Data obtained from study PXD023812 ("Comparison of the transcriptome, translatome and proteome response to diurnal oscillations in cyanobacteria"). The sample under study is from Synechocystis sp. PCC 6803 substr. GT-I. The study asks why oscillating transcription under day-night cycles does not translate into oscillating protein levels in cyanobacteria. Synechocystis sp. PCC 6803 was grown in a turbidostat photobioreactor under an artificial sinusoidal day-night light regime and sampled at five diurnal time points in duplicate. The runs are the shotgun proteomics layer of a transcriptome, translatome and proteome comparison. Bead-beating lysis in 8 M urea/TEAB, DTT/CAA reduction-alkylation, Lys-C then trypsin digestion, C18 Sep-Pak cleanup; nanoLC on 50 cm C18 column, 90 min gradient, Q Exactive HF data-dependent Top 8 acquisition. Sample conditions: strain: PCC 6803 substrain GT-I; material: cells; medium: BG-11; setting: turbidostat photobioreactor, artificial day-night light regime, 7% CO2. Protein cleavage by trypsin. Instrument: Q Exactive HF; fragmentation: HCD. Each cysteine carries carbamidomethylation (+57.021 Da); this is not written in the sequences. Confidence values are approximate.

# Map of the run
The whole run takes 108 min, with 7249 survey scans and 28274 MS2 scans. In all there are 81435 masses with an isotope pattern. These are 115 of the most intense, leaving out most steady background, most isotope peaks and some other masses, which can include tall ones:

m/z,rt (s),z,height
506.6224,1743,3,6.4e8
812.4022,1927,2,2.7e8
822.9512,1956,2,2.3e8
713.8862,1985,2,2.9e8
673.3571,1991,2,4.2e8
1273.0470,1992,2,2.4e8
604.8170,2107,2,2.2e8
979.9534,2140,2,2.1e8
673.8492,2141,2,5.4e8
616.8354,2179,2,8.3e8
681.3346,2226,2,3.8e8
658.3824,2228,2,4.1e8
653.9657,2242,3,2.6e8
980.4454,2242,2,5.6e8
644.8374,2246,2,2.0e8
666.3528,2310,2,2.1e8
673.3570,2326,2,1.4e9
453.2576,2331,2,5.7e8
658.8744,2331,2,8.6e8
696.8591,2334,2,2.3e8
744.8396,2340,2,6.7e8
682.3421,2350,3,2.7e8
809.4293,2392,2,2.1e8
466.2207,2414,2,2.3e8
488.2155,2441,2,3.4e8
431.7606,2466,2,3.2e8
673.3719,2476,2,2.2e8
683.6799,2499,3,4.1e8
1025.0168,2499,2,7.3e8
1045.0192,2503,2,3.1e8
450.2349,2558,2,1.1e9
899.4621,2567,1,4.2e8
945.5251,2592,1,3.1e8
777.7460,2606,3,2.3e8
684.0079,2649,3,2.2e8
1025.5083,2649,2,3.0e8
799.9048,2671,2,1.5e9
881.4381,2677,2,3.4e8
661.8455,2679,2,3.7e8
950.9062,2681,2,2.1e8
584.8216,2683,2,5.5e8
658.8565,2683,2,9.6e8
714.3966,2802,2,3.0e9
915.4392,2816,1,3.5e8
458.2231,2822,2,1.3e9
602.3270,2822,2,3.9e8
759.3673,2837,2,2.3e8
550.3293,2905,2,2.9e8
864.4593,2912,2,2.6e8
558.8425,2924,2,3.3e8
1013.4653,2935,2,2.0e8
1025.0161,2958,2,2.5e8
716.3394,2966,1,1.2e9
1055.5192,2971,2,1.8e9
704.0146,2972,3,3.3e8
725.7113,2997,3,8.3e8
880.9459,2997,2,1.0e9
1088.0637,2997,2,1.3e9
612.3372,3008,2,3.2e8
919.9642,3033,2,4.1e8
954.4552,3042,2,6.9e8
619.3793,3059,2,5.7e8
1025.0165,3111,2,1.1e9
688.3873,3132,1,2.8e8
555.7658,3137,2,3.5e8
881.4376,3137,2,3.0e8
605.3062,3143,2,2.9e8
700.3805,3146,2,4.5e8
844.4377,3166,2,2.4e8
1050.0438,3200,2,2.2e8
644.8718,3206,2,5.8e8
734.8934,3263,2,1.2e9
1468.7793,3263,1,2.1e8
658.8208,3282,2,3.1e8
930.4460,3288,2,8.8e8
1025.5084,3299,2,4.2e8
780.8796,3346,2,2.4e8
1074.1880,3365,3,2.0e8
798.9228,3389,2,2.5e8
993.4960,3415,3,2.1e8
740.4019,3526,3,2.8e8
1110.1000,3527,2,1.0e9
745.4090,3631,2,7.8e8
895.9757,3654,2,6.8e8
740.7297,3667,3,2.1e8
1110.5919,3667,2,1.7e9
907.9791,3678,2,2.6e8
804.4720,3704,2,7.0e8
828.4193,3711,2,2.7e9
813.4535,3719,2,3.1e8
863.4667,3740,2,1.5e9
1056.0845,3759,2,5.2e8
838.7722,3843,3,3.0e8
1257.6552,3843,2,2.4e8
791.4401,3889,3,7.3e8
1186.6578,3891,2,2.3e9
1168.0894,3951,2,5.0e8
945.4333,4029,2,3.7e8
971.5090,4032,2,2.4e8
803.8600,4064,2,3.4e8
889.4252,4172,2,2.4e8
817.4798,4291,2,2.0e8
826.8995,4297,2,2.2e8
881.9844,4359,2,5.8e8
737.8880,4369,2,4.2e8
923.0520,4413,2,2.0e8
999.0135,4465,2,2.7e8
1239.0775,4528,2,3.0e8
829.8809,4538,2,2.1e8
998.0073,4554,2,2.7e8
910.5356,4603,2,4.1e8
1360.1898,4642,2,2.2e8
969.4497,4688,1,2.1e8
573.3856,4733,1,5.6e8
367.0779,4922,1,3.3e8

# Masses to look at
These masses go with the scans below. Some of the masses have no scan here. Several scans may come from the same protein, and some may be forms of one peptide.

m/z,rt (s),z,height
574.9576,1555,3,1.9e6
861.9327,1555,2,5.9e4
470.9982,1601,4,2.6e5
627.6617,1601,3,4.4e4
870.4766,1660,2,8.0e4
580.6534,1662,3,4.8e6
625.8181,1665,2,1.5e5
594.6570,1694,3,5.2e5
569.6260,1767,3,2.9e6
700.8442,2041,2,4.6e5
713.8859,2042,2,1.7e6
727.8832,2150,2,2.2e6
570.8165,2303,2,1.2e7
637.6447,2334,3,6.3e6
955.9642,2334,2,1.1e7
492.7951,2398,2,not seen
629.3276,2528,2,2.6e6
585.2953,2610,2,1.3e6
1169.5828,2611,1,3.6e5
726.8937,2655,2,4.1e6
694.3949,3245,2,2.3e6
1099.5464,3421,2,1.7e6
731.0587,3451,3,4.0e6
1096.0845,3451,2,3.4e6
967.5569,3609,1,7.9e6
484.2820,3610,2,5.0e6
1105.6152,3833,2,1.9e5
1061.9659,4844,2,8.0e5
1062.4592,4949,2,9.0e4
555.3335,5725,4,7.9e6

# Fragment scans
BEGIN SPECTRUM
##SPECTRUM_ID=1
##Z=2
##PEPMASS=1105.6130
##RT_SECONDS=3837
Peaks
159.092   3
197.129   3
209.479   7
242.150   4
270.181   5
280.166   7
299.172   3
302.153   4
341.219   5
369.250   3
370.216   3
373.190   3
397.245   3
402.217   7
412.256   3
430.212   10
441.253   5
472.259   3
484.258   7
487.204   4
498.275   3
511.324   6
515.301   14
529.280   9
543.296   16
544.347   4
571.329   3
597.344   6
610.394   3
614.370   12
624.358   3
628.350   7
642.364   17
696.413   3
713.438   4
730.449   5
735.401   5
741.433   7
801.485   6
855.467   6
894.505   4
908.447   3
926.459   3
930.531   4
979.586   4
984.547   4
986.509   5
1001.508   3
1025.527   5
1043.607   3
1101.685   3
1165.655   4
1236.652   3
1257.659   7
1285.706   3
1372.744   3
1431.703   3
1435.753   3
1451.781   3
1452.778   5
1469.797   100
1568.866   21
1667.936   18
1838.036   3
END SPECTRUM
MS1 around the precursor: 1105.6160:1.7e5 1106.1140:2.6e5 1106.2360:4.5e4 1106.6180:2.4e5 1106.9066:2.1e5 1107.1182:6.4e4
Annotated peaks: 544.35 is y5+; 730.45 is y7+; 801.49 is y8+; 930.53 is y9+; 1043.61 is y10+; 1285.71 is y13+; 1372.74 is y14+; 1469.80 is y15+; 735.40 is y15++; 1568.87 is y16+; 1667.94 is y17+; 1838.04 is y19+; 302.15 is b3+; 373.19 is b4+; 430.21 is b5+; 543.30 is b6+; 642.36 is b7+; 741.43 is b8+; 1451.78 is y15-H2O+; 1452.78 is y15-NH3+; 624.36 is b7-H2O+; 402.22 is a5+; 515.30 is a6+; 614.37 is a7+; 713.44 is a8+; 197.13 is internal VP; 242.15 is internal GLA; 270.18 is internal GIV; 299.17 is internal NAL; 341.22 is internal AGIV; 369.25 is internal GIVV
Potential peptides:
1. MGLAGIVVPSGNALEASVVQGLK (near certain, 99%)
From: Slr0904 protein (slr0904, Q55372)

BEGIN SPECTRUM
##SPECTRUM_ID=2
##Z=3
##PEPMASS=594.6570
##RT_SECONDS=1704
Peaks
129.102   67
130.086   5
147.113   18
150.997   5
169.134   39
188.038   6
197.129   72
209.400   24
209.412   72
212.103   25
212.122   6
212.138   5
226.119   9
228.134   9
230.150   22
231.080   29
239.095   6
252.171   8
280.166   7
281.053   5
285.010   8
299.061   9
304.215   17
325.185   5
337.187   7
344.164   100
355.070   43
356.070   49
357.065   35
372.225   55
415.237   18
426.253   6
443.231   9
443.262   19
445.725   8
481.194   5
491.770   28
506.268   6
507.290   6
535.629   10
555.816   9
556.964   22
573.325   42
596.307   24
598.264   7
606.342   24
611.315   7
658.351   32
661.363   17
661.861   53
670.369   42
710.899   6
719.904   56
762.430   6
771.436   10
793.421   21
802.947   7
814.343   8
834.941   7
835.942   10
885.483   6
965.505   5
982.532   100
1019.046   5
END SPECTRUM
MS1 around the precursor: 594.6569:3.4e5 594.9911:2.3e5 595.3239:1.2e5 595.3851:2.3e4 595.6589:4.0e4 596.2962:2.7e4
Annotated peaks: 147.11 is y1+; 372.23 is y3+; 443.26 is y4+; 658.35 is y6+; 771.44 is y7+; 885.48 is y8+; 982.53 is y9+; 491.77 is y9++; 555.82 is y10++; 606.34 is y11++; 670.37 is y12++; 719.90 is y13++; 793.42 is y14++; 197.13 is b2+; 344.16 is b3+; 443.23 is b4+; 506.27 is b9++; 129.10 is y1-H2O+; 130.09 is y1-NH3+; 965.51 is y9-NH3+; 661.86 is y12-NH3++; 710.90 is y13-H2O++; 280.17 is b3-CH4SO+; 507.29 is b5-CH4SO+; 169.13 is a2+; 415.24 is a4+; 573.33 is p-CH4SO+++; 212.10 is internal PN; 212.14 is internal TK-H2O; 226.12 is internal PQ; 228.13 is internal VQ; 230.15 is internal TK; 325.19 is internal PNL; 611.32 is internal PNLSQA
Potential peptides:
1. (+26)-LGM(ox)VQTKPNLSQAPQK (likely, 75%)
2. something unlisted (long shot, 25%)
From: C4-dicarboxylase binding protein (dctP, P73589), if the peptide is right

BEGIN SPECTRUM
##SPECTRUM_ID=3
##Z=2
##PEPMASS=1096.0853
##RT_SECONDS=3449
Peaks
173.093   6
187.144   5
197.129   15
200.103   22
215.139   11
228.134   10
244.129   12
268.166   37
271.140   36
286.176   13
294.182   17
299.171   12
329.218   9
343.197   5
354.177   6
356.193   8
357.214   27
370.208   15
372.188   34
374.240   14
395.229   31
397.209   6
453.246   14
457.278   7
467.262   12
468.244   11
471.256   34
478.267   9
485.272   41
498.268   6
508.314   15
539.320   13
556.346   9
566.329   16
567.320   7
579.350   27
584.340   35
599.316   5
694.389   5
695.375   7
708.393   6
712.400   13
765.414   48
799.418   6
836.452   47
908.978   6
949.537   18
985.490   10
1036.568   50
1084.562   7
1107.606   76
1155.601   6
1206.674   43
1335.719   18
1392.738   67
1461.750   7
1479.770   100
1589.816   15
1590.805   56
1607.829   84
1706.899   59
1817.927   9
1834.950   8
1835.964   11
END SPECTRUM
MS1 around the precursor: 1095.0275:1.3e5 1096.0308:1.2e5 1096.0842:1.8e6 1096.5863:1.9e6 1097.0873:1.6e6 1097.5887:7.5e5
Annotated peaks: 294.18 is y2+; 395.23 is y3+; 508.31 is y4+; 579.35 is y5+; 708.39 is y6+; 765.41 is y7+; 836.45 is y8+; 949.54 is y9+; 1036.57 is y10+; 1107.61 is y11+; 1206.67 is y12+; 1335.72 is y13+; 1392.74 is y14+; 1479.77 is y15+; 1607.83 is y16+; 1706.90 is y17+; 1834.95 is y18+; 215.14 is b2+; 286.18 is b3+; 357.21 is b4+; 485.27 is b5+; 584.34 is b6+; 712.40 is b7+; 985.49 is b10+; 1084.56 is b11+; 1155.60 is b12+; 1461.75 is y15-H2O+; 1589.82 is y16-H2O+; 1590.81 is y16-NH3+; 1817.93 is y18-NH3+; 908.98 is y18-H2O++; 197.13 is b2-H2O+; 268.17 is b3-H2O+; 467.26 is b5-H2O+; 468.24 is b5-NH3+; 566.33 is b6-H2O+; 567.32 is b6-NH3+; 694.39 is b7-H2O+; 695.38 is b7-NH3+; 187.14 is a2+; 329.22 is a4+; 457.28 is a5+; 556.35 is a6+; 173.09 is internal TA; 200.10 is internal AQ; 228.13 is internal QV; 244.13 is internal TAA; 271.14 is internal AAQ; 299.17 is internal AQV; 343.20 is internal ASLA; 356.19 is internal QVQ; 370.21 is internal AAQV; 372.19 is internal TAAQ; 1835.96 is y18+ iso1
Potential peptides:
1. ITAAQVQSGEVASLAGEALTFK (near certain, 99%)
From: Protein sll1483 (sll1483, P74615)

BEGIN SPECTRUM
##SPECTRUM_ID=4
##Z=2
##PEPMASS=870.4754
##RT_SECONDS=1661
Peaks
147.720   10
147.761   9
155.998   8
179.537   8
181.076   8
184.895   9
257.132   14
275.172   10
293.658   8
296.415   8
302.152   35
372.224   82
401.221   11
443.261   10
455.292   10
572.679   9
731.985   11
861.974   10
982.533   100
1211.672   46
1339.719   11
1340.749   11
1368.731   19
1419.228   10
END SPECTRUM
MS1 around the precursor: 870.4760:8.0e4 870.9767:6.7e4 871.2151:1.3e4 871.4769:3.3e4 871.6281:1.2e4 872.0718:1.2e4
Annotated peaks: 275.17 is y2+; 372.22 is y3+; 443.26 is y4+; 982.53 is y9+; 1211.67 is y11+; 1339.72 is y12+; 302.15 is b3+; 401.22 is b4+; 1368.73 is b13+
Potential peptides:
1. LGMVQTKPNLSQAPQK (very likely, 90%)
From: C4-dicarboxylase binding protein (dctP, P73589)

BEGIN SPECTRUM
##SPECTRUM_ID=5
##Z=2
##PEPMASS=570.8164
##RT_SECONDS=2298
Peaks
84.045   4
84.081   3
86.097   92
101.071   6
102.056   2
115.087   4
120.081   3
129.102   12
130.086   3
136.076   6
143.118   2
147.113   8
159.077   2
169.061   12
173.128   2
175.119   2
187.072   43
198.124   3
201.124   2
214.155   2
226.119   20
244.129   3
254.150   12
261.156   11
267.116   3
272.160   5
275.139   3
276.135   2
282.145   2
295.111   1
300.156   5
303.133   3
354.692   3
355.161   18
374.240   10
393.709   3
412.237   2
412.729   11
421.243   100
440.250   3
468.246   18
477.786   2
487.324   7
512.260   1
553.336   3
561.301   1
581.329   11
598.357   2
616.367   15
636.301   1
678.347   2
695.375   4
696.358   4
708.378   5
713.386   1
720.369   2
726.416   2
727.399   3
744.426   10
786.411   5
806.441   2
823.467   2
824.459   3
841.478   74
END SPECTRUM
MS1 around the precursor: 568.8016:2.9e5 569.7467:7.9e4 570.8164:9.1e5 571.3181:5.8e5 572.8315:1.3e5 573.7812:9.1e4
Annotated peaks: 147.11 is y1+; 261.16 is y2+; 374.24 is y3+; 487.32 is y4+; 616.37 is y5+; 744.43 is y6+; 841.48 is y7+; 421.24 is y7++; 477.79 is y8++; 187.07 is b2+; 300.16 is b3+; 129.10 is y1-H2O+; 130.09 is y1-NH3+; 244.13 is y2-NH3+; 598.36 is y5-H2O+; 726.42 is y6-H2O+; 727.40 is y6-NH3+; 823.47 is y7-H2O+; 824.46 is y7-NH3+; 412.24 is y7-H2O++; 412.73 is y7-NH3++; 169.06 is b2-H2O+; 282.15 is b3-H2O+; 636.30 is b6-H2O+; 102.06 is a1+; 159.08 is a2+; 272.16 is a3+; 198.12 is internal PQ-CO; 226.12 is internal PQ; 355.16 is internal PQE; 468.25 is internal IPQE; 581.33 is internal PQEIL; 695.38 is internal PQEILN; 84.05 is imm. E-H2O; 84.08 is imm. K-NH3; 86.10 is imm. L/I; 101.07 is imm. Q
Potential peptides:
1. EGIPQEILNK (near certain, 99%)
From: C4-dicarboxylase binding protein (dctP, P73589)

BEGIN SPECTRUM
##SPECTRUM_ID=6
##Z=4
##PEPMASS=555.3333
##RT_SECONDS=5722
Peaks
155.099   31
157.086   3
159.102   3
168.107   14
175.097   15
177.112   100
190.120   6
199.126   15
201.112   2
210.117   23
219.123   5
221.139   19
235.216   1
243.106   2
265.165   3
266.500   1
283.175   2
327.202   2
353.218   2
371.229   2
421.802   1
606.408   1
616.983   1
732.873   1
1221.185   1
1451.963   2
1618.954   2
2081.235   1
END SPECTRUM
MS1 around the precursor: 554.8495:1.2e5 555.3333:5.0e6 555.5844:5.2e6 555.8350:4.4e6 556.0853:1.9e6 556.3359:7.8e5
Annotated peaks: none made
Potential peptides: no confident match

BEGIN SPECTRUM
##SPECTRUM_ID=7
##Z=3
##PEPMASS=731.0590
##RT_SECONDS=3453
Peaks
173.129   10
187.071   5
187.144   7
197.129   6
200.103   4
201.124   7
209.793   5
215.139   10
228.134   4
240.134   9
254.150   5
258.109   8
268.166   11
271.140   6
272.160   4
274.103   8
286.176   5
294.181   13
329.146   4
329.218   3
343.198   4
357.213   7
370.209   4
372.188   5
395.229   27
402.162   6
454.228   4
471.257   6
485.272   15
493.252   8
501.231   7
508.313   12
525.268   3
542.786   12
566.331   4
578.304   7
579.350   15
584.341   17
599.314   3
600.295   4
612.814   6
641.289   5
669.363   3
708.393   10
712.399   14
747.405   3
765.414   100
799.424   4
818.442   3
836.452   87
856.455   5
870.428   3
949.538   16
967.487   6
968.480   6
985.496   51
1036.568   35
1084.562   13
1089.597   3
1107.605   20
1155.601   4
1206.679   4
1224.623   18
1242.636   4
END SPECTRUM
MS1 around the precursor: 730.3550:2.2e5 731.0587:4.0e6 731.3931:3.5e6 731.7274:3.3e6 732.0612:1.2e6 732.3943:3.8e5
Same neutral mass as scan 3, in a different charge state and at about the same time. Recurring here: that scan's y5+, y6+, y7+, y8+, y9+, y10+, y11+ and y12+.
Annotated peaks: 294.18 is y2+; 395.23 is y3+; 508.31 is y4+; 579.35 is y5+; 708.39 is y6+; 765.41 is y7+; 836.45 is y8+; 949.54 is y9+; 1036.57 is y10+; 1107.61 is y11+; 1206.68 is y12+; 215.14 is b2+; 286.18 is b3+; 357.21 is b4+; 485.27 is b5+; 584.34 is b6+; 712.40 is b7+; 799.42 is b8+; 856.46 is b9+; 985.50 is b10+; 1084.56 is b11+; 1155.60 is b12+; 1242.64 is b13+; 747.41 is y7-H2O+; 818.44 is y8-H2O+; 1089.60 is y11-H2O+; 197.13 is b2-H2O+; 268.17 is b3-H2O+; 566.33 is b6-H2O+; 967.49 is b10-H2O+; 1224.62 is b13-H2O+; 187.14 is a2+; 329.22 is a4+; 173.13 is internal SL-CO; 187.07 is internal GE; 200.10 is internal AQ; 201.12 is internal SL; 228.13 is internal QV; 254.15 is internal ASL-H2O; 258.11 is internal AGE; 271.14 is internal AAQ; 272.16 is internal ASL; 274.10 is internal SGE; 329.15 is internal AGEA; 343.20 is internal ASLA; 370.21 is internal AAQV; 372.19 is internal TAAQ; 402.16 is internal QSGE
Potential peptides:
1. ITAAQVQSGEVASLAGEALTFK (near certain, 99%)
From: Protein sll1483 (sll1483, P74615)

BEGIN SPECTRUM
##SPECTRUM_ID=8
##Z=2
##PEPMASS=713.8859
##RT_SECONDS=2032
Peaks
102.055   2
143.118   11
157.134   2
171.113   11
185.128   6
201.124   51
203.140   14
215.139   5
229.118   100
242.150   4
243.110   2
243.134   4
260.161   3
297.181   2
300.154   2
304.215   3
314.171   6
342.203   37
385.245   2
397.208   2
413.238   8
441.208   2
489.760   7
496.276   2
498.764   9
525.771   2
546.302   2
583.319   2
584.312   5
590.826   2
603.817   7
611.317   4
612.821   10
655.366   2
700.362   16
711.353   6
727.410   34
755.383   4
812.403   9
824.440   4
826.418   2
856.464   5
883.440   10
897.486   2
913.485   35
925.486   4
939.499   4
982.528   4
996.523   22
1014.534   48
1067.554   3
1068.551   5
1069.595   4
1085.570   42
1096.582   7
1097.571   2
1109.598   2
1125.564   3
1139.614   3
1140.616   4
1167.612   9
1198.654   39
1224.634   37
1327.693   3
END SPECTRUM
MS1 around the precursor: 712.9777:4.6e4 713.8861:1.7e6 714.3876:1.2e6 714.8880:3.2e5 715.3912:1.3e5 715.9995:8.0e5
Annotated peaks: 203.14 is y2+; 260.16 is y3+; 700.36 is y8+; 856.46 is y9+; 913.49 is y10+; 1014.53 is y11+; 1085.57 is y12+; 1198.65 is y13+; 1327.69 is y14+; 229.12 is b2+; 342.20 is b3+; 413.24 is b4+; 727.41 is b7+; 982.53 is b10+; 1096.58 is b11+; 1167.61 is b12+; 584.31 is b12++; 1224.63 is b13+; 612.82 is b13++; 185.13 is y2-H2O+; 242.15 is y3-H2O+; 996.52 is y11-H2O+; 498.76 is y11-H2O++; 1067.55 is y12-H2O+; 1068.55 is y12-NH3+; 590.83 is y13-H2O++; 496.28 is b5-H2O+; 603.82 is b13-H2O++; 201.12 is a2+; 385.25 is a4+; 1139.61 is a12+; 143.12 is internal GL-CO; 171.11 is internal GL; 215.14 is internal EL-CO; 243.11 is internal NAG; 243.13 is internal EL; 314.17 is internal ELA; 441.21 is internal PGTNA; 102.06 is imm. E; 1140.62 is a12+ iso1
Potential peptides:
1. VELATGRPGTNAGLA (near certain, 99%)
From: Phycobilisome 7.8 kDa linker polypeptide, allophycocyanin-associated, core (apcC, Q01950)

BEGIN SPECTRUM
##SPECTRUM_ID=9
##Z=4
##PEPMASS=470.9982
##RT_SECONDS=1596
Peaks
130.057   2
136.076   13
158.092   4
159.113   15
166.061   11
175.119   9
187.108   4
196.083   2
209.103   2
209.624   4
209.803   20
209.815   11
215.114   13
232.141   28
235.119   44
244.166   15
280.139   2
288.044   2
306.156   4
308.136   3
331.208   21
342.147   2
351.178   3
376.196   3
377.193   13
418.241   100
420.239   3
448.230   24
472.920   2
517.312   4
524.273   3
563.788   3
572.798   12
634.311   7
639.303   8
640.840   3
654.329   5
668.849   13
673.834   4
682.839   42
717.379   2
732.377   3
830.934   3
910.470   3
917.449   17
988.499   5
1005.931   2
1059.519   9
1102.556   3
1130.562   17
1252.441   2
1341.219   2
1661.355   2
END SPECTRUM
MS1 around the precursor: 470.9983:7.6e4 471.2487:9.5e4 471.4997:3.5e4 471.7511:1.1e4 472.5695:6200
Annotated peaks: 175.12 is y1+; 232.14 is y2+; 331.21 is y3+; 418.24 is y4+; 209.62 is y4++; 517.31 is y5+; 668.85 is y13++; 717.38 is y14++; 235.12 is b2+; 306.16 is b3+; 377.19 is b4+; 448.23 is b5+; 572.80 is b12++; 654.33 is b13++; 682.84 is b14++; 732.38 is b15++; 158.09 is y1-NH3+; 215.11 is y2-NH3+; 524.27 is y10-H2O++; 563.79 is b12-H2O++; 673.83 is b14-H2O++; 420.24 is a5+; 159.11 is internal VS-CO; 187.11 is internal VS; 209.10 is internal HA; 280.14 is internal HAA; 351.18 is internal HAAA; 136.08 is imm. Y
Potential peptides:
1. PHAAAPGTIRGDYGVSVGR (near certain, 99%)
From: Nucleoside diphosphate kinase (ndk, P74494)

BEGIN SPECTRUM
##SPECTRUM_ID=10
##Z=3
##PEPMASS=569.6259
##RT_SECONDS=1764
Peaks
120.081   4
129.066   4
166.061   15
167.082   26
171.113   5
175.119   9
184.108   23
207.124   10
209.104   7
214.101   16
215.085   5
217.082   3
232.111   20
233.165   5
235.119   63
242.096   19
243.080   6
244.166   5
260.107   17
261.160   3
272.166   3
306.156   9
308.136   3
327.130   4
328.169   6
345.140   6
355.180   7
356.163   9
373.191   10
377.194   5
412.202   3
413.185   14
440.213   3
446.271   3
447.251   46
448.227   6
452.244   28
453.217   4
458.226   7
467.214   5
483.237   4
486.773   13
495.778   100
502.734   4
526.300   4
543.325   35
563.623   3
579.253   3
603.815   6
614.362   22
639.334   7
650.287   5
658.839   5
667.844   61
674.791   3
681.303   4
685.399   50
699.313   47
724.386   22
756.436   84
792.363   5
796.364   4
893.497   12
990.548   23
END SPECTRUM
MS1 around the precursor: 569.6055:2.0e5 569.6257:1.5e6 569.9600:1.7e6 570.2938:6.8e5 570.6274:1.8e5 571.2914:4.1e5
Annotated peaks: 175.12 is y1+; 446.27 is y4+; 543.33 is y5+; 272.17 is y5++; 614.36 is y6+; 685.40 is y7+; 756.44 is y8+; 893.50 is y9+; 447.25 is y9++; 990.55 is y10+; 495.78 is y10++; 603.82 is y12++; 639.33 is y13++; 667.84 is y14++; 724.39 is y15++; 260.11 is b2+; 373.19 is b3+; 526.30 is y5-NH3+; 486.77 is y10-H2O++; 658.84 is y14-H2O++; 242.10 is b2-H2O+; 243.08 is b2-NH3+; 355.18 is b3-H2O+; 356.16 is b3-NH3+; 412.20 is b4-H2O+; 413.19 is b4-NH3+; 483.24 is b5-H2O+; 699.31 is b7-H2O+; 796.36 is b8-H2O+; 467.21 is b9-H2O++; 502.73 is b10-H2O++; 232.11 is a2+; 563.62 is p-H2O+++; 129.07 is internal GA; 171.11 is internal IG; 207.12 is internal PH-CO; 209.10 is internal HA; 217.08 is internal TD; 235.12 is internal PH; 306.16 is internal PHA; 345.14 is internal GATD; 377.19 is internal PHAA
Potential peptides:
1. QMIGATDPHAAAPGTIR (near certain, 99%)
From: Nucleoside diphosphate kinase (ndk, P74494)

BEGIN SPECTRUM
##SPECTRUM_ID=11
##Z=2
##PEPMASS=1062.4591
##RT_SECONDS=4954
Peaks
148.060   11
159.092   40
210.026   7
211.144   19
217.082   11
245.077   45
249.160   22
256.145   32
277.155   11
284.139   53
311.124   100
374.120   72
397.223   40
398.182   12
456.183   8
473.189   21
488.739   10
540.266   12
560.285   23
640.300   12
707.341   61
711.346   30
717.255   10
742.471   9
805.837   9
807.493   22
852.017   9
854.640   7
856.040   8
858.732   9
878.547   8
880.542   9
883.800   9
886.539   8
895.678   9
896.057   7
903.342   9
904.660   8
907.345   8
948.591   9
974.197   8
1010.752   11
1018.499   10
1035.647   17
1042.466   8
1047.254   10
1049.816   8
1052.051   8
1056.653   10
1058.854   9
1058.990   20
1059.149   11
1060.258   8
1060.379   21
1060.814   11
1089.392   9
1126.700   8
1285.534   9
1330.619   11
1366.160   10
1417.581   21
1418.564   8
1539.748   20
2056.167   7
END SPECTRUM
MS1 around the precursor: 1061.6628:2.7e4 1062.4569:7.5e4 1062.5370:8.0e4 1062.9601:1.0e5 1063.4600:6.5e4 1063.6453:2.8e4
Annotated peaks: 148.06 is y1+; 311.12 is y2+; 707.34 is y5+; 245.08 is b2+; 374.12 is b3+; 473.19 is b4+; 717.26 is b6+; 903.34 is b7+; 1089.39 is b9+; 1417.58 is b12+; 1018.50 is y8-NH3+; 1285.53 is b11-H2O+; 217.08 is a2+; 397.22 is internal PWL; 398.18 is internal NPW; 560.29 is internal PWLY; 159.09 is imm. W
Potential peptides:
1. DEEVN(deam)EWDATLNPWLYE (near certain, 98%)
From: Nucleoside diphosphate kinase (ndk, P74494)

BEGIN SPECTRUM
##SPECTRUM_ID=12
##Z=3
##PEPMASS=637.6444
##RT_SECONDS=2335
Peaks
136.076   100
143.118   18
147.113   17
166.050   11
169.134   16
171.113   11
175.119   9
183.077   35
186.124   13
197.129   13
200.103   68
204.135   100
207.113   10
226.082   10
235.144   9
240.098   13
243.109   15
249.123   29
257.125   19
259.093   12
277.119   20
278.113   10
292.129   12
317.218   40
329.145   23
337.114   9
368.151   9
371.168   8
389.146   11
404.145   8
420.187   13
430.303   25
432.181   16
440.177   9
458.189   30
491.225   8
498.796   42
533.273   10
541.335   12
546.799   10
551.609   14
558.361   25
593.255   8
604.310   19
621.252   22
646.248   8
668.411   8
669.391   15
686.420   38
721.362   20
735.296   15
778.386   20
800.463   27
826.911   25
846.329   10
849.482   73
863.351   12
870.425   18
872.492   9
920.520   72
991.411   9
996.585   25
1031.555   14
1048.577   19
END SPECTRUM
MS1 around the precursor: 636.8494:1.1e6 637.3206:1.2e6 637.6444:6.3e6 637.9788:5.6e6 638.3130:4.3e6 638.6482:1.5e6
Annotated peaks: 147.11 is y1+; 204.14 is y2+; 317.22 is y3+; 430.30 is y4+; 558.36 is y5+; 686.42 is y6+; 849.48 is y7+; 920.52 is y8+; 1048.58 is y9+; 200.10 is b2+; 329.15 is b3+; 458.19 is b4+; 621.25 is b5+; 735.30 is b6+; 863.35 is b7+; 991.41 is b8+; 186.12 is y2-H2O+; 541.34 is y5-NH3+; 669.39 is y6-NH3+; 1031.56 is y9-NH3+; 183.08 is b2-NH3+; 440.18 is b4-H2O+; 846.33 is b7-NH3+; 593.26 is a5+; 143.12 is internal IG-CO; 171.11 is internal IG; 243.11 is internal NQ; 257.13 is internal QQ; 259.09 is internal EE; 278.11 is internal YN; 292.13 is internal YQ; 371.17 is internal NQQ; 420.19 is internal YQQ; 491.23 is internal QQAY; 533.27 is internal YQQL; 136.08 is imm. Y
Potential peptides:
1. AQEEYNQQAYQQLIGK (near certain, 99%)
From: C4-dicarboxylase binding protein (dctP, P73589)

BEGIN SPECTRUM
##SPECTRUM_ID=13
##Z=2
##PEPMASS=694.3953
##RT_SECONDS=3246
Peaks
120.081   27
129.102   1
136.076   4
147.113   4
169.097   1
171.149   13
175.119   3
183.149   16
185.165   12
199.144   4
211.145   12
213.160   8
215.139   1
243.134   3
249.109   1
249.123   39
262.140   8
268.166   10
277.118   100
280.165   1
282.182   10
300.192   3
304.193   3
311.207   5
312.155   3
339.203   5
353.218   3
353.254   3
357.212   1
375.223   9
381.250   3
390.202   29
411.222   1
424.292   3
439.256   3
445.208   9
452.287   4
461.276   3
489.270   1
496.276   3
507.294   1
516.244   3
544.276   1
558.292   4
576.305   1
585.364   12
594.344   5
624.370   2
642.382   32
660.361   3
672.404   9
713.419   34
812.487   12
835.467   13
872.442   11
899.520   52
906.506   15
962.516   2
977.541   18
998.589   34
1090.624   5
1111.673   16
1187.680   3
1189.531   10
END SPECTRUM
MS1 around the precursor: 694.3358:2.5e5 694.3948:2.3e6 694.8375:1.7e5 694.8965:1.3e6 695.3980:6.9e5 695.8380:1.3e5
Annotated peaks: 147.11 is y1+; 262.14 is y2+; 375.22 is y3+; 585.36 is y5+; 642.38 is y6+; 713.42 is y7+; 357.21 is y7++; 812.49 is y8+; 899.52 is y9+; 998.59 is y10+; 1111.67 is y11+; 277.12 is b2+; 390.20 is b3+; 489.27 is b4+; 576.31 is b5+; 129.10 is y1-H2O+; 624.37 is y6-H2O+; 558.29 is b5-H2O+; 249.12 is a2+; 461.28 is a4+; 183.15 is internal PI-CO; 185.17 is internal IV-CO; 211.15 is internal PI; 213.16 is internal IV; 215.14 is internal EI-CO; 243.13 is internal EI; 268.17 is internal GPI; 282.18 is internal IVS-H2O; 300.19 is internal IVS; 339.20 is internal AGPI; 381.25 is internal GPII; 439.26 is internal PIID; 120.08 is imm. F
Potential peptides:
1. FEIVSVAGPIIDK (near certain, 99%)
From: C4-dicarboxylase binding protein (dctP, P73589)

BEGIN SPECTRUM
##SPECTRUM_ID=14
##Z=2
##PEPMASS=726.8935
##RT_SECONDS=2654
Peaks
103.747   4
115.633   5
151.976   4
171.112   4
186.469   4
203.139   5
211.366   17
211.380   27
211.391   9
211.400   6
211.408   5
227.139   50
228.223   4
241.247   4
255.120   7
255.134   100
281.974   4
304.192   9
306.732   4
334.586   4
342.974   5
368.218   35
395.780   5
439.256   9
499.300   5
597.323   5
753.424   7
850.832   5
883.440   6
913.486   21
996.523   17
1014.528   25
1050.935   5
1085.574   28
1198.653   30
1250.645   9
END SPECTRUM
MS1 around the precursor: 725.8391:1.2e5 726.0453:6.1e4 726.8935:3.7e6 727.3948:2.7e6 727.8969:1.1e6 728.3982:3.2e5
Relative to scan 8, the neutral mass is about 26.02 Da heavier. Recurring here: that scan's y2+, y10+, y11+, y12+ and y13+. Shifted by that mass: scan 8's b2+ to 255.13, b3+ to 368.22, b4+ to 439.26, b7+ to 753.42, b13+ to 1250.65.
Annotated peaks: 203.14 is y2+; 913.49 is y10+; 1014.53 is y11+; 1085.57 is y12+; 1198.65 is y13+; 255.13 is b2+; 368.22 is b3+; 439.26 is b4+; 597.32 is b6+; 753.42 is b7+; 1250.65 is b13+; 996.52 is y11-H2O+; 227.14 is a2+; 171.11 is internal GL
Potential peptides:
1. (+26)-VELATGRPGTNAGLA (very likely, 90%)
From: Phycobilisome 7.8 kDa linker polypeptide, allophycocyanin-associated, core (apcC, Q01950)

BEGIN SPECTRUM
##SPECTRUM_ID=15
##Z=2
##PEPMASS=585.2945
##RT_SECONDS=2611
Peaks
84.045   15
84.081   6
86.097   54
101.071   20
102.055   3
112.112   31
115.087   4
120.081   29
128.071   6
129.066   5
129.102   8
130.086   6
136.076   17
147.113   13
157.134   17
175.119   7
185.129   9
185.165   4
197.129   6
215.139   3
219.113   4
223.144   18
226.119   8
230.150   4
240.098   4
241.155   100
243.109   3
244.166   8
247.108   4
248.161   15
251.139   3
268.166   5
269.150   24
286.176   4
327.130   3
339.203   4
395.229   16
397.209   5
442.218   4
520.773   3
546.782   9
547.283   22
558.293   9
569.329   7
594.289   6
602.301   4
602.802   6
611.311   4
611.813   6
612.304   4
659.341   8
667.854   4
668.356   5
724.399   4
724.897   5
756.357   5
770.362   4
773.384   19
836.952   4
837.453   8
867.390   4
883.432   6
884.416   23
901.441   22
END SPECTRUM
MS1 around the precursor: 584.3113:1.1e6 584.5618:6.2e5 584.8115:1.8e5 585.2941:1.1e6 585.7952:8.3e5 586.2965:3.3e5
Annotated peaks: 147.11 is y1+; 248.16 is y2+; 395.23 is y3+; 558.29 is y4+; 659.34 is y5+; 773.38 is y6+; 901.44 is y7+; 269.15 is b2+; 397.21 is b3+; 612.30 is b5+; 129.10 is y1-H2O+; 130.09 is y1-NH3+; 230.15 is y2-H2O+; 756.36 is y6-NH3+; 883.43 is y7-H2O+; 884.42 is y7-NH3+; 442.22 is y7-H2O++; 251.14 is b2-H2O+; 594.29 is b5-H2O+; 128.07 is a1+; 241.16 is a2+; 243.11 is internal QN; 84.05 is imm. E-H2O; 84.08 is imm. K-NH3; 86.10 is imm. L/I; 101.07 is imm. Q; 102.06 is imm. E; 120.08 is imm. F; 136.08 is imm. Y
Potential peptides:
1. (+26)-ELQNTYFTK (very likely, 85%)
2. something unlisted (long shot, 15%)
From: Phycobilisome 7.8 kDa linker polypeptide, allophycocyanin-associated, core (apcC, Q01950)

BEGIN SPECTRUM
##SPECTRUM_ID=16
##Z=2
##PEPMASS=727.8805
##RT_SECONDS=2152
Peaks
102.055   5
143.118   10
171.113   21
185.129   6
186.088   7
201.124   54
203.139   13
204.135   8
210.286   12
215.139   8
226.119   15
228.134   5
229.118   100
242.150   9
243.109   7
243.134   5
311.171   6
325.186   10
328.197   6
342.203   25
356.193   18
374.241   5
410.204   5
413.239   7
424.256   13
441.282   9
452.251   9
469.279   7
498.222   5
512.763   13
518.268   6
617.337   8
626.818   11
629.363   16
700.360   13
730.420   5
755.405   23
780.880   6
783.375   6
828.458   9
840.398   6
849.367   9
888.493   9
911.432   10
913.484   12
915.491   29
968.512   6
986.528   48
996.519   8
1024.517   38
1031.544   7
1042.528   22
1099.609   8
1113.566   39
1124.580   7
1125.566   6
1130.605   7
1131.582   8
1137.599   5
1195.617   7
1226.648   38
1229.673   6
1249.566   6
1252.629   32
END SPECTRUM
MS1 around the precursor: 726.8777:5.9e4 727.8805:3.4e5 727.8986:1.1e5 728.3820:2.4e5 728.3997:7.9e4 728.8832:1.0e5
Relative to scan 8, the neutral mass is about 27.99 Da heavier. Shared peaks include scan 8's b2+, b3+, b4+, y2+, y8+ and y10+. Shifted by that mass, divided by the ion's charge: scan 8's b7+ to 755.41, b11+ to 1124.58, b12+ to 1195.62, b13+ to 1252.63, b13++ to 626.82.
Annotated peaks: 203.14 is y2+; 700.36 is y8+; 913.48 is y10+; 1042.53 is y11+; 1113.57 is y12+; 1226.65 is y13+; 229.12 is b2+; 342.20 is b3+; 413.24 is b4+; 755.41 is b7+; 1124.58 is b11+; 1195.62 is b12+; 1252.63 is b13+; 626.82 is b13++; 185.13 is y2-H2O+; 242.15 is y3-H2O+; 1024.52 is y11-H2O+; 512.76 is y11-H2O++; 201.12 is a2+; 143.12 is internal GL-CO; 171.11 is internal GL; 186.09 is internal NA; 215.14 is internal EL-CO; 243.11 is internal NAG; 243.13 is internal EL; 356.19 is internal NAGL; 102.06 is imm. E
Potential peptides:
1. VELAT(fo)GRPGTNAGLA (very likely, 90%)
From: Phycobilisome 7.8 kDa linker polypeptide, allophycocyanin-associated, core (apcC, Q01950)

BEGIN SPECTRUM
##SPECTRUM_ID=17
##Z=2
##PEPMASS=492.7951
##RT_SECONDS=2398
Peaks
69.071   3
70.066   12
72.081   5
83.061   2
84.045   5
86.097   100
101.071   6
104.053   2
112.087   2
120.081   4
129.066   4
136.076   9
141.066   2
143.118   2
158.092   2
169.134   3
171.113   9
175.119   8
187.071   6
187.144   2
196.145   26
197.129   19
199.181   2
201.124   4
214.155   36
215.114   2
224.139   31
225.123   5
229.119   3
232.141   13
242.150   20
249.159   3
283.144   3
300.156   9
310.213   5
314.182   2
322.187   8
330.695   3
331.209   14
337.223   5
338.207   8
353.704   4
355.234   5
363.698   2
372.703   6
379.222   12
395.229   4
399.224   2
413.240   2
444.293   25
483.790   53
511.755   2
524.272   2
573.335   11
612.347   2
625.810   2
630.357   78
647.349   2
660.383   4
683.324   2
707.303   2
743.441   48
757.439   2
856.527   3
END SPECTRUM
Annotated peaks: 175.12 is y1+; 232.14 is y2+; 331.21 is y3+; 444.29 is y4+; 573.34 is y5+; 630.36 is y6+; 743.44 is y7+; 856.53 is y8+; 242.15 is b2+; 355.23 is b3+; 158.09 is y1-NH3+; 215.11 is y2-NH3+; 314.18 is y3-NH3+; 612.35 is y6-H2O+; 224.14 is b2-H2O+; 225.12 is b2-NH3+; 337.22 is b3-H2O+; 338.21 is b3-NH3+; 395.23 is b4-NH3+; 524.27 is b5-NH3+; 101.07 is a1+; 214.16 is a2+; 483.79 is p-H2O++; 143.12 is internal IG-CO; 171.11 is internal IG; 187.07 is internal GE; 300.16 is internal IGE; 399.22 is internal GEIV; 413.24 is internal LIGE; 72.08 is imm. V; 84.05 is imm. E-H2O; 86.10 is imm. L/I; 112.09 is imm. R-NH3
Potential peptides:
1. QLIGEIVGR (near certain, 99%)
From: Nucleoside diphosphate kinase (ndk, P74494)

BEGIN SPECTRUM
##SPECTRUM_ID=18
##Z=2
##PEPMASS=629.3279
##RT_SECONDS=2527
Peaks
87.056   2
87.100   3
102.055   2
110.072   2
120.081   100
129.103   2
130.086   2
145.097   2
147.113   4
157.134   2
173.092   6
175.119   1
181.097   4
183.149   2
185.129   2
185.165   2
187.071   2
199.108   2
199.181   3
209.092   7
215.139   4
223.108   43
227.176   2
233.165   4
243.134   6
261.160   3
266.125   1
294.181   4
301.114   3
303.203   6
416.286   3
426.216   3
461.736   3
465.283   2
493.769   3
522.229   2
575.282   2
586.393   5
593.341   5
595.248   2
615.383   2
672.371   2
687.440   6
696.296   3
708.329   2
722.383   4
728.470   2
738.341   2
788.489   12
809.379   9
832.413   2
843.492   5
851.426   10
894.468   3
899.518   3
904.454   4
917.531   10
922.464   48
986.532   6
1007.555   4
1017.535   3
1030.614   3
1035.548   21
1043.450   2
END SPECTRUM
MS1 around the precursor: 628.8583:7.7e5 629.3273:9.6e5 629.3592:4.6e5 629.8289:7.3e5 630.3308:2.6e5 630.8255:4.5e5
Annotated peaks: 223.11 is y2+; 227.18 is b2+; 465.28 is b4+; 593.34 is b5+; 722.38 is b6+; 851.43 is b7+; 426.22 is b7++; 922.46 is b8+; 461.74 is b8++; 1035.55 is b9+; 904.45 is b8-H2O+; 1017.54 is b9-H2O+; 199.18 is a2+; 894.47 is a8+; 1007.56 is a9+; 157.13 is internal AL-CO; 185.13 is internal AL; 215.14 is internal LT; 233.17 is internal LF-CO; 261.16 is internal LF; 266.13 is internal HQ; 102.06 is imm. E; 110.07 is imm. H; 120.08 is imm. F
Potential peptides:
1. ILTHQEEALFG (near certain, 99%)
From: Ferredoxin (petF, P74449)
Another precursor seems to contribute: EPIETTGLIGVK [z=2] - 147.11 is y1+; 303.20 is y3+; 416.29 is y4+; 586.39 is y6+; 687.44 is y7+; 788.49 is y8+; 917.53 is y9+; 1030.61 is y10+

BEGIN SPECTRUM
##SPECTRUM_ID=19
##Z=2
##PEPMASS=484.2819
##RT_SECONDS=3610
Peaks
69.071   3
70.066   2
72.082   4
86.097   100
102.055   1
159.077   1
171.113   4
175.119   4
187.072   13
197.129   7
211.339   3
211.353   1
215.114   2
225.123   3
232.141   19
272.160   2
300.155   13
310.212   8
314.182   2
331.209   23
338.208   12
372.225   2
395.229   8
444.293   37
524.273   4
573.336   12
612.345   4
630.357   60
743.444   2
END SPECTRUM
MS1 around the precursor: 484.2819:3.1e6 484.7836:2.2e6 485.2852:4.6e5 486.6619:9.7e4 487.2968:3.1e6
Compared with scan 17, the neutral mass is about 17.03 Da lighter. The peaks in common include scan 17's y1+, y2+, y3+, y4+, y5+, y6+ and y7+. Moved by the same mass: that scan's b2+ to 225.12, b3+ to 338.21.
Annotated peaks: 175.12 is y1+; 232.14 is y2+; 331.21 is y3+; 444.29 is y4+; 573.34 is y5+; 630.36 is y6+; 743.44 is y7+; 372.23 is y7++; 225.12 is b2+; 338.21 is b3+; 395.23 is b4+; 524.27 is b5+; 215.11 is y2-NH3+; 314.18 is y3-NH3+; 612.35 is y6-H2O+; 197.13 is a2+; 310.21 is a3+; 159.08 is internal GE-CO; 171.11 is internal IG; 187.07 is internal GE; 300.16 is internal IGE; 72.08 is imm. V; 86.10 is imm. L/I; 102.06 is imm. E
Potential peptides:
1. (pyro)-QLIGEIVGR (near certain, 99%)
From: Nucleoside diphosphate kinase (ndk, P74494)

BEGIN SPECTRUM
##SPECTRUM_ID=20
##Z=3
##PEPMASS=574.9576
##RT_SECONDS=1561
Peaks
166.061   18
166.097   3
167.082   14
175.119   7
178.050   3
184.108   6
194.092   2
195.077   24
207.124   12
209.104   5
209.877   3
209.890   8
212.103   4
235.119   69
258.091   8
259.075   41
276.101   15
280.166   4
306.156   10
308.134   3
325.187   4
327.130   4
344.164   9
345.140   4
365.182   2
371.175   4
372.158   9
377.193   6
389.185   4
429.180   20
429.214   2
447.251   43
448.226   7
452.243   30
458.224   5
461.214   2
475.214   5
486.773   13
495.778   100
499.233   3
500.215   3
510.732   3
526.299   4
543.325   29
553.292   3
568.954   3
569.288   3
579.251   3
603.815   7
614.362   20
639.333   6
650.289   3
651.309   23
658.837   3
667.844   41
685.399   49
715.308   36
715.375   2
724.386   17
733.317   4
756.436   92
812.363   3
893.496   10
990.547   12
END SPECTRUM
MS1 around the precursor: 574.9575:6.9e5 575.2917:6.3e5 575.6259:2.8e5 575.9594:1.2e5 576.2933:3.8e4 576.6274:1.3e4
Compared with scan 10, the neutral mass is about 16.00 Da heavier. Recurring here: scan 10's y9+, y9++, y10+, y10++, y12++, y13++, y14++ and y15++. Shifted by that mass: that scan's b2+ to 276.10, b3+ to 389.19.
Annotated peaks: 175.12 is y1+; 543.33 is y5+; 614.36 is y6+; 685.40 is y7+; 756.44 is y8+; 893.50 is y9+; 447.25 is y9++; 990.55 is y10+; 495.78 is y10++; 553.29 is y11++; 603.82 is y12++; 639.33 is y13++; 667.84 is y14++; 724.39 is y15++; 276.10 is b2+; 389.19 is b3+; 733.32 is b7+; 526.30 is y5-NH3+; 486.77 is y10-H2O++; 658.84 is y14-H2O++; 715.38 is y15-H2O++; 212.10 is b2-CH4SO+; 258.09 is b2-H2O+; 259.08 is b2-NH3+; 325.19 is b3-CH4SO+; 371.18 is b3-H2O+; 372.16 is b3-NH3+; 429.18 is b4-NH3+; 499.23 is b5-H2O+; 500.22 is b5-NH3+; 715.31 is b7-H2O+; 812.36 is b8-H2O+; 475.21 is b9-H2O++; 510.73 is b10-H2O++; 568.95 is p-H2O+++; 569.29 is p-NH3+++; 207.12 is internal PH-CO; 209.10 is internal HA; 235.12 is internal PH; 306.16 is internal PHA; 345.14 is internal GATD; 377.19 is internal PHAA
Potential peptides:
1. QM(ox)IGATDPHAAAPGTIR (near certain, 99%)
From: Nucleoside diphosphate kinase (ndk, P74494)

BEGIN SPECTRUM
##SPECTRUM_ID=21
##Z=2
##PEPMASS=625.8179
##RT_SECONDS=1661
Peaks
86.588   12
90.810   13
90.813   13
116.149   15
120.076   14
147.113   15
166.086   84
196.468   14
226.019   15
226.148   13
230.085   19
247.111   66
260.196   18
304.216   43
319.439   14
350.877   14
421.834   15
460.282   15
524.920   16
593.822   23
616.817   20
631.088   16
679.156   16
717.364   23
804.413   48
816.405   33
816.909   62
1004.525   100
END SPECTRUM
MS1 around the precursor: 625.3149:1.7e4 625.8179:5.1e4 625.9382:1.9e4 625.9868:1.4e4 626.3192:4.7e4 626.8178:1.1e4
Annotated peaks: 147.11 is y1+; 460.28 is y4+; 804.41 is y7+; 1004.53 is y9+; 247.11 is b2+; 593.82 is p-CH4SO++; 616.82 is p-H2O++
Potential peptides:
1. VM(ox)TVSQELAEK (near certain, 99%)
From: Nucleoside diphosphate kinase (ndk, P74494)

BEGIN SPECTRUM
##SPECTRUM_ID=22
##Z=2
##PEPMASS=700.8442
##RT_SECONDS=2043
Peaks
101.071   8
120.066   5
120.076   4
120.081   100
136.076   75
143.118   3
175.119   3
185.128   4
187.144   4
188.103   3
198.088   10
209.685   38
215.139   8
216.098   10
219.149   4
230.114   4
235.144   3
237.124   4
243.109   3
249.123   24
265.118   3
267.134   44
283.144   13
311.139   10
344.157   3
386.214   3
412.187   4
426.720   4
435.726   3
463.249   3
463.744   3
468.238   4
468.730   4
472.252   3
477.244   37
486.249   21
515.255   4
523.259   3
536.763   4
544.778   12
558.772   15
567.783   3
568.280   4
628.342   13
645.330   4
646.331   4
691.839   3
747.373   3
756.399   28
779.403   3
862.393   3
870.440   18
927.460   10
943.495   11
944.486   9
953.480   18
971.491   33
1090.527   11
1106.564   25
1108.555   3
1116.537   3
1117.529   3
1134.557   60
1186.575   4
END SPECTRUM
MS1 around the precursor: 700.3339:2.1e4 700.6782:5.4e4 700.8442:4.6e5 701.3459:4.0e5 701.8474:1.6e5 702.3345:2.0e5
Annotated peaks: 120.07 is y1+; 267.13 is y2+; 230.11 is b2+; 386.21 is b3+; 515.26 is b4+; 628.34 is b5+; 756.40 is b6+; 870.44 is b7+; 435.73 is b7++; 971.49 is b8+; 486.25 is b8++; 1134.56 is b9+; 567.78 is b9++; 249.12 is y2-H2O+; 412.19 is y3-H2O+; 426.72 is b7-H2O++; 953.48 is b8-H2O+; 477.24 is b8-H2O++; 1116.54 is b9-H2O+; 1117.53 is b9-NH3+; 558.77 is b9-H2O++; 943.50 is a8+; 1106.56 is a9+; 691.84 is p-H2O++; 188.10 is internal NT-CO; 198.09 is internal NT-H2O; 216.10 is internal NT; 237.12 is internal TY-CO; 243.11 is internal QN; 265.12 is internal TY; 283.14 is internal YF-CO; 311.14 is internal YF; 344.16 is internal QNT; 101.07 is imm. Q; 120.08 is imm. F; 136.08 is imm. Y; 568.28 is b9++ iso1
Potential peptides:
1. TQRELQNTYFT (near certain, 99%)
From: Phycobilisome 7.8 kDa linker polypeptide, allophycocyanin-associated, core (apcC, Q01950)

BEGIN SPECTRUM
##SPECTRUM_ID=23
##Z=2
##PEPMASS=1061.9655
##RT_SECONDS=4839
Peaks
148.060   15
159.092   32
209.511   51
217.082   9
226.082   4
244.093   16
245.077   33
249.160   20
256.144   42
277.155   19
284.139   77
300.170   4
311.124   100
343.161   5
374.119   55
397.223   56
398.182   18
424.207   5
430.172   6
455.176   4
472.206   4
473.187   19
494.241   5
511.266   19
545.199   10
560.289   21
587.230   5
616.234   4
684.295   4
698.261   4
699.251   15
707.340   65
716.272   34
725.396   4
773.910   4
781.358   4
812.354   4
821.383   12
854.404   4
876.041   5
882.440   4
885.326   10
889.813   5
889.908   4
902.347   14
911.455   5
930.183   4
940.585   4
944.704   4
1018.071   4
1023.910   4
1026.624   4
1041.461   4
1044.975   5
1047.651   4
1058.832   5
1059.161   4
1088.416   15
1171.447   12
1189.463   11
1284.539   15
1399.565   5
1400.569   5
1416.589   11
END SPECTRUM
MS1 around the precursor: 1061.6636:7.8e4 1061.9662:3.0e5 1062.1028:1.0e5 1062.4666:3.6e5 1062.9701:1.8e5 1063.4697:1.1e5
Relative to scan 11, the neutral mass is about 0.99 Da lighter. Shared peaks include scan 11's b2+, b3+, b4+, y1+, y2+ and y5+. Shifted by that mass: scan 11's b6+ to 716.27, b7+ to 902.35, b9+ to 1088.42, b12+ to 1416.59.
Annotated peaks: 148.06 is y1+; 311.12 is y2+; 424.21 is y3+; 707.34 is y5+; 821.38 is y6+; 245.08 is b2+; 374.12 is b3+; 473.19 is b4+; 587.23 is b5+; 716.27 is b6+; 902.35 is b7+; 1088.42 is b9+; 1189.46 is b10+; 1416.59 is b12+; 455.18 is b4-H2O+; 698.26 is b6-H2O+; 699.25 is b6-NH3+; 885.33 is b7-NH3+; 1171.45 is b10-H2O+; 1284.54 is b11-H2O+; 1399.57 is b12-NH3+; 217.08 is a2+; 226.08 is internal NE-H2O; 244.09 is internal NE; 249.16 is internal LY-CO; 256.14 is internal PW-CO; 277.16 is internal LY; 284.14 is internal PW; 300.17 is internal WL; 343.16 is internal EVN; 397.22 is internal PWL; 398.18 is internal NPW; 430.17 is internal NEW; 472.21 is internal EEVN; 511.27 is internal LNPW; 545.20 is internal NEWD; 560.29 is internal PWLY; 159.09 is imm. W; 1400.57 is b12-NH3+ iso1
Potential peptides:
1. DEEVNEWDATLNPWLYE (near certain, 99%)
From: Nucleoside diphosphate kinase (ndk, P74494)

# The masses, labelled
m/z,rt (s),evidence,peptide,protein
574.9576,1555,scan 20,QM(ox)IGATDPHAAAPGTIR,ndk
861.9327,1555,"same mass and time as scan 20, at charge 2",QM(ox)IGATDPHAAAPGTIR,ndk
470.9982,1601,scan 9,PHAAAPGTIRGDYGVSVGR,ndk
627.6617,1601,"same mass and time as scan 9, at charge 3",PHAAAPGTIRGDYGVSVGR,ndk
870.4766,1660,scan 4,LGMVQTKPNLSQAPQK,dctP
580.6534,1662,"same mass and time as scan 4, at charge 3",LGMVQTKPNLSQAPQK,dctP
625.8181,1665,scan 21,VM(ox)TVSQELAEK,ndk
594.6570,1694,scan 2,(+26)-LGM(ox)VQTKPNLSQAPQK (uncertain),"dctP, if the peptide is right"
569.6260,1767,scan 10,QMIGATDPHAAAPGTIR,ndk
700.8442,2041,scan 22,TQRELQNTYFT,apcC
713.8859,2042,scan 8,VELATGRPGTNAGLA,apcC
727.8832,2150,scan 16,VELAT(fo)GRPGTNAGLA,apcC
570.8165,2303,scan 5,EGIPQEILNK,dctP
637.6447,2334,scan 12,AQEEYNQQAYQQLIGK,dctP
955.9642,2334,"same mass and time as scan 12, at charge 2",AQEEYNQQAYQQLIGK,dctP
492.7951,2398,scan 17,QLIGEIVGR,ndk
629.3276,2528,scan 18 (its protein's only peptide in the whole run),ILTHQEEALFG,petF (rests on one peptide)
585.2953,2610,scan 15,(+26)-ELQNTYFTK,apcC
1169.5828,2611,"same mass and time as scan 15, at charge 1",(+26)-ELQNTYFTK,apcC
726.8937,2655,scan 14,(+26)-VELATGRPGTNAGLA,apcC
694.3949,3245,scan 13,FEIVSVAGPIIDK,dctP
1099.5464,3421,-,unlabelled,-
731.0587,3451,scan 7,ITAAQVQSGEVASLAGEALTFK,sll1483
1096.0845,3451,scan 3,ITAAQVQSGEVASLAGEALTFK,sll1483
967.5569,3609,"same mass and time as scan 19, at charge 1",(pyro)-QLIGEIVGR,ndk
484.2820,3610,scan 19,(pyro)-QLIGEIVGR,ndk
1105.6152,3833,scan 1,MGLAGIVVPSGNALEASVVQGLK,Slr0904 protein (Q55372)
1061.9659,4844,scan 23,DEEVNEWDATLNPWLYE,ndk
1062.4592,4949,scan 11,DEEVN(deam)EWDATLNPWLYE,ndk
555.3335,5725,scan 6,unlabelled,-

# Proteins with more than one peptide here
- Scans 4, 5, 12 and 13: 4 peptides of C4-dicarboxylase binding protein (dctP, P73589). These scans cover residues 28-37, 114-126 and 305-336 of its 369 residues. Scan 2 may belong here too.
- Scans 8, 14, 15, 16 and 22: 3 peptides of Phycobilisome 7.8 kDa linker polypeptide, allophycocyanin-associated, core (apcC, Q01950). These scans cover residues 18-29 and 53-67 of its 67 residues.
- Scans 9, 10, 11, 17, 19, 20, 21 and 23: 5 peptides of Nucleoside diphosphate kinase (ndk, P74494). These scans cover residues 16-24, 37-47, 86-111 and 133-149 of its 149 residues.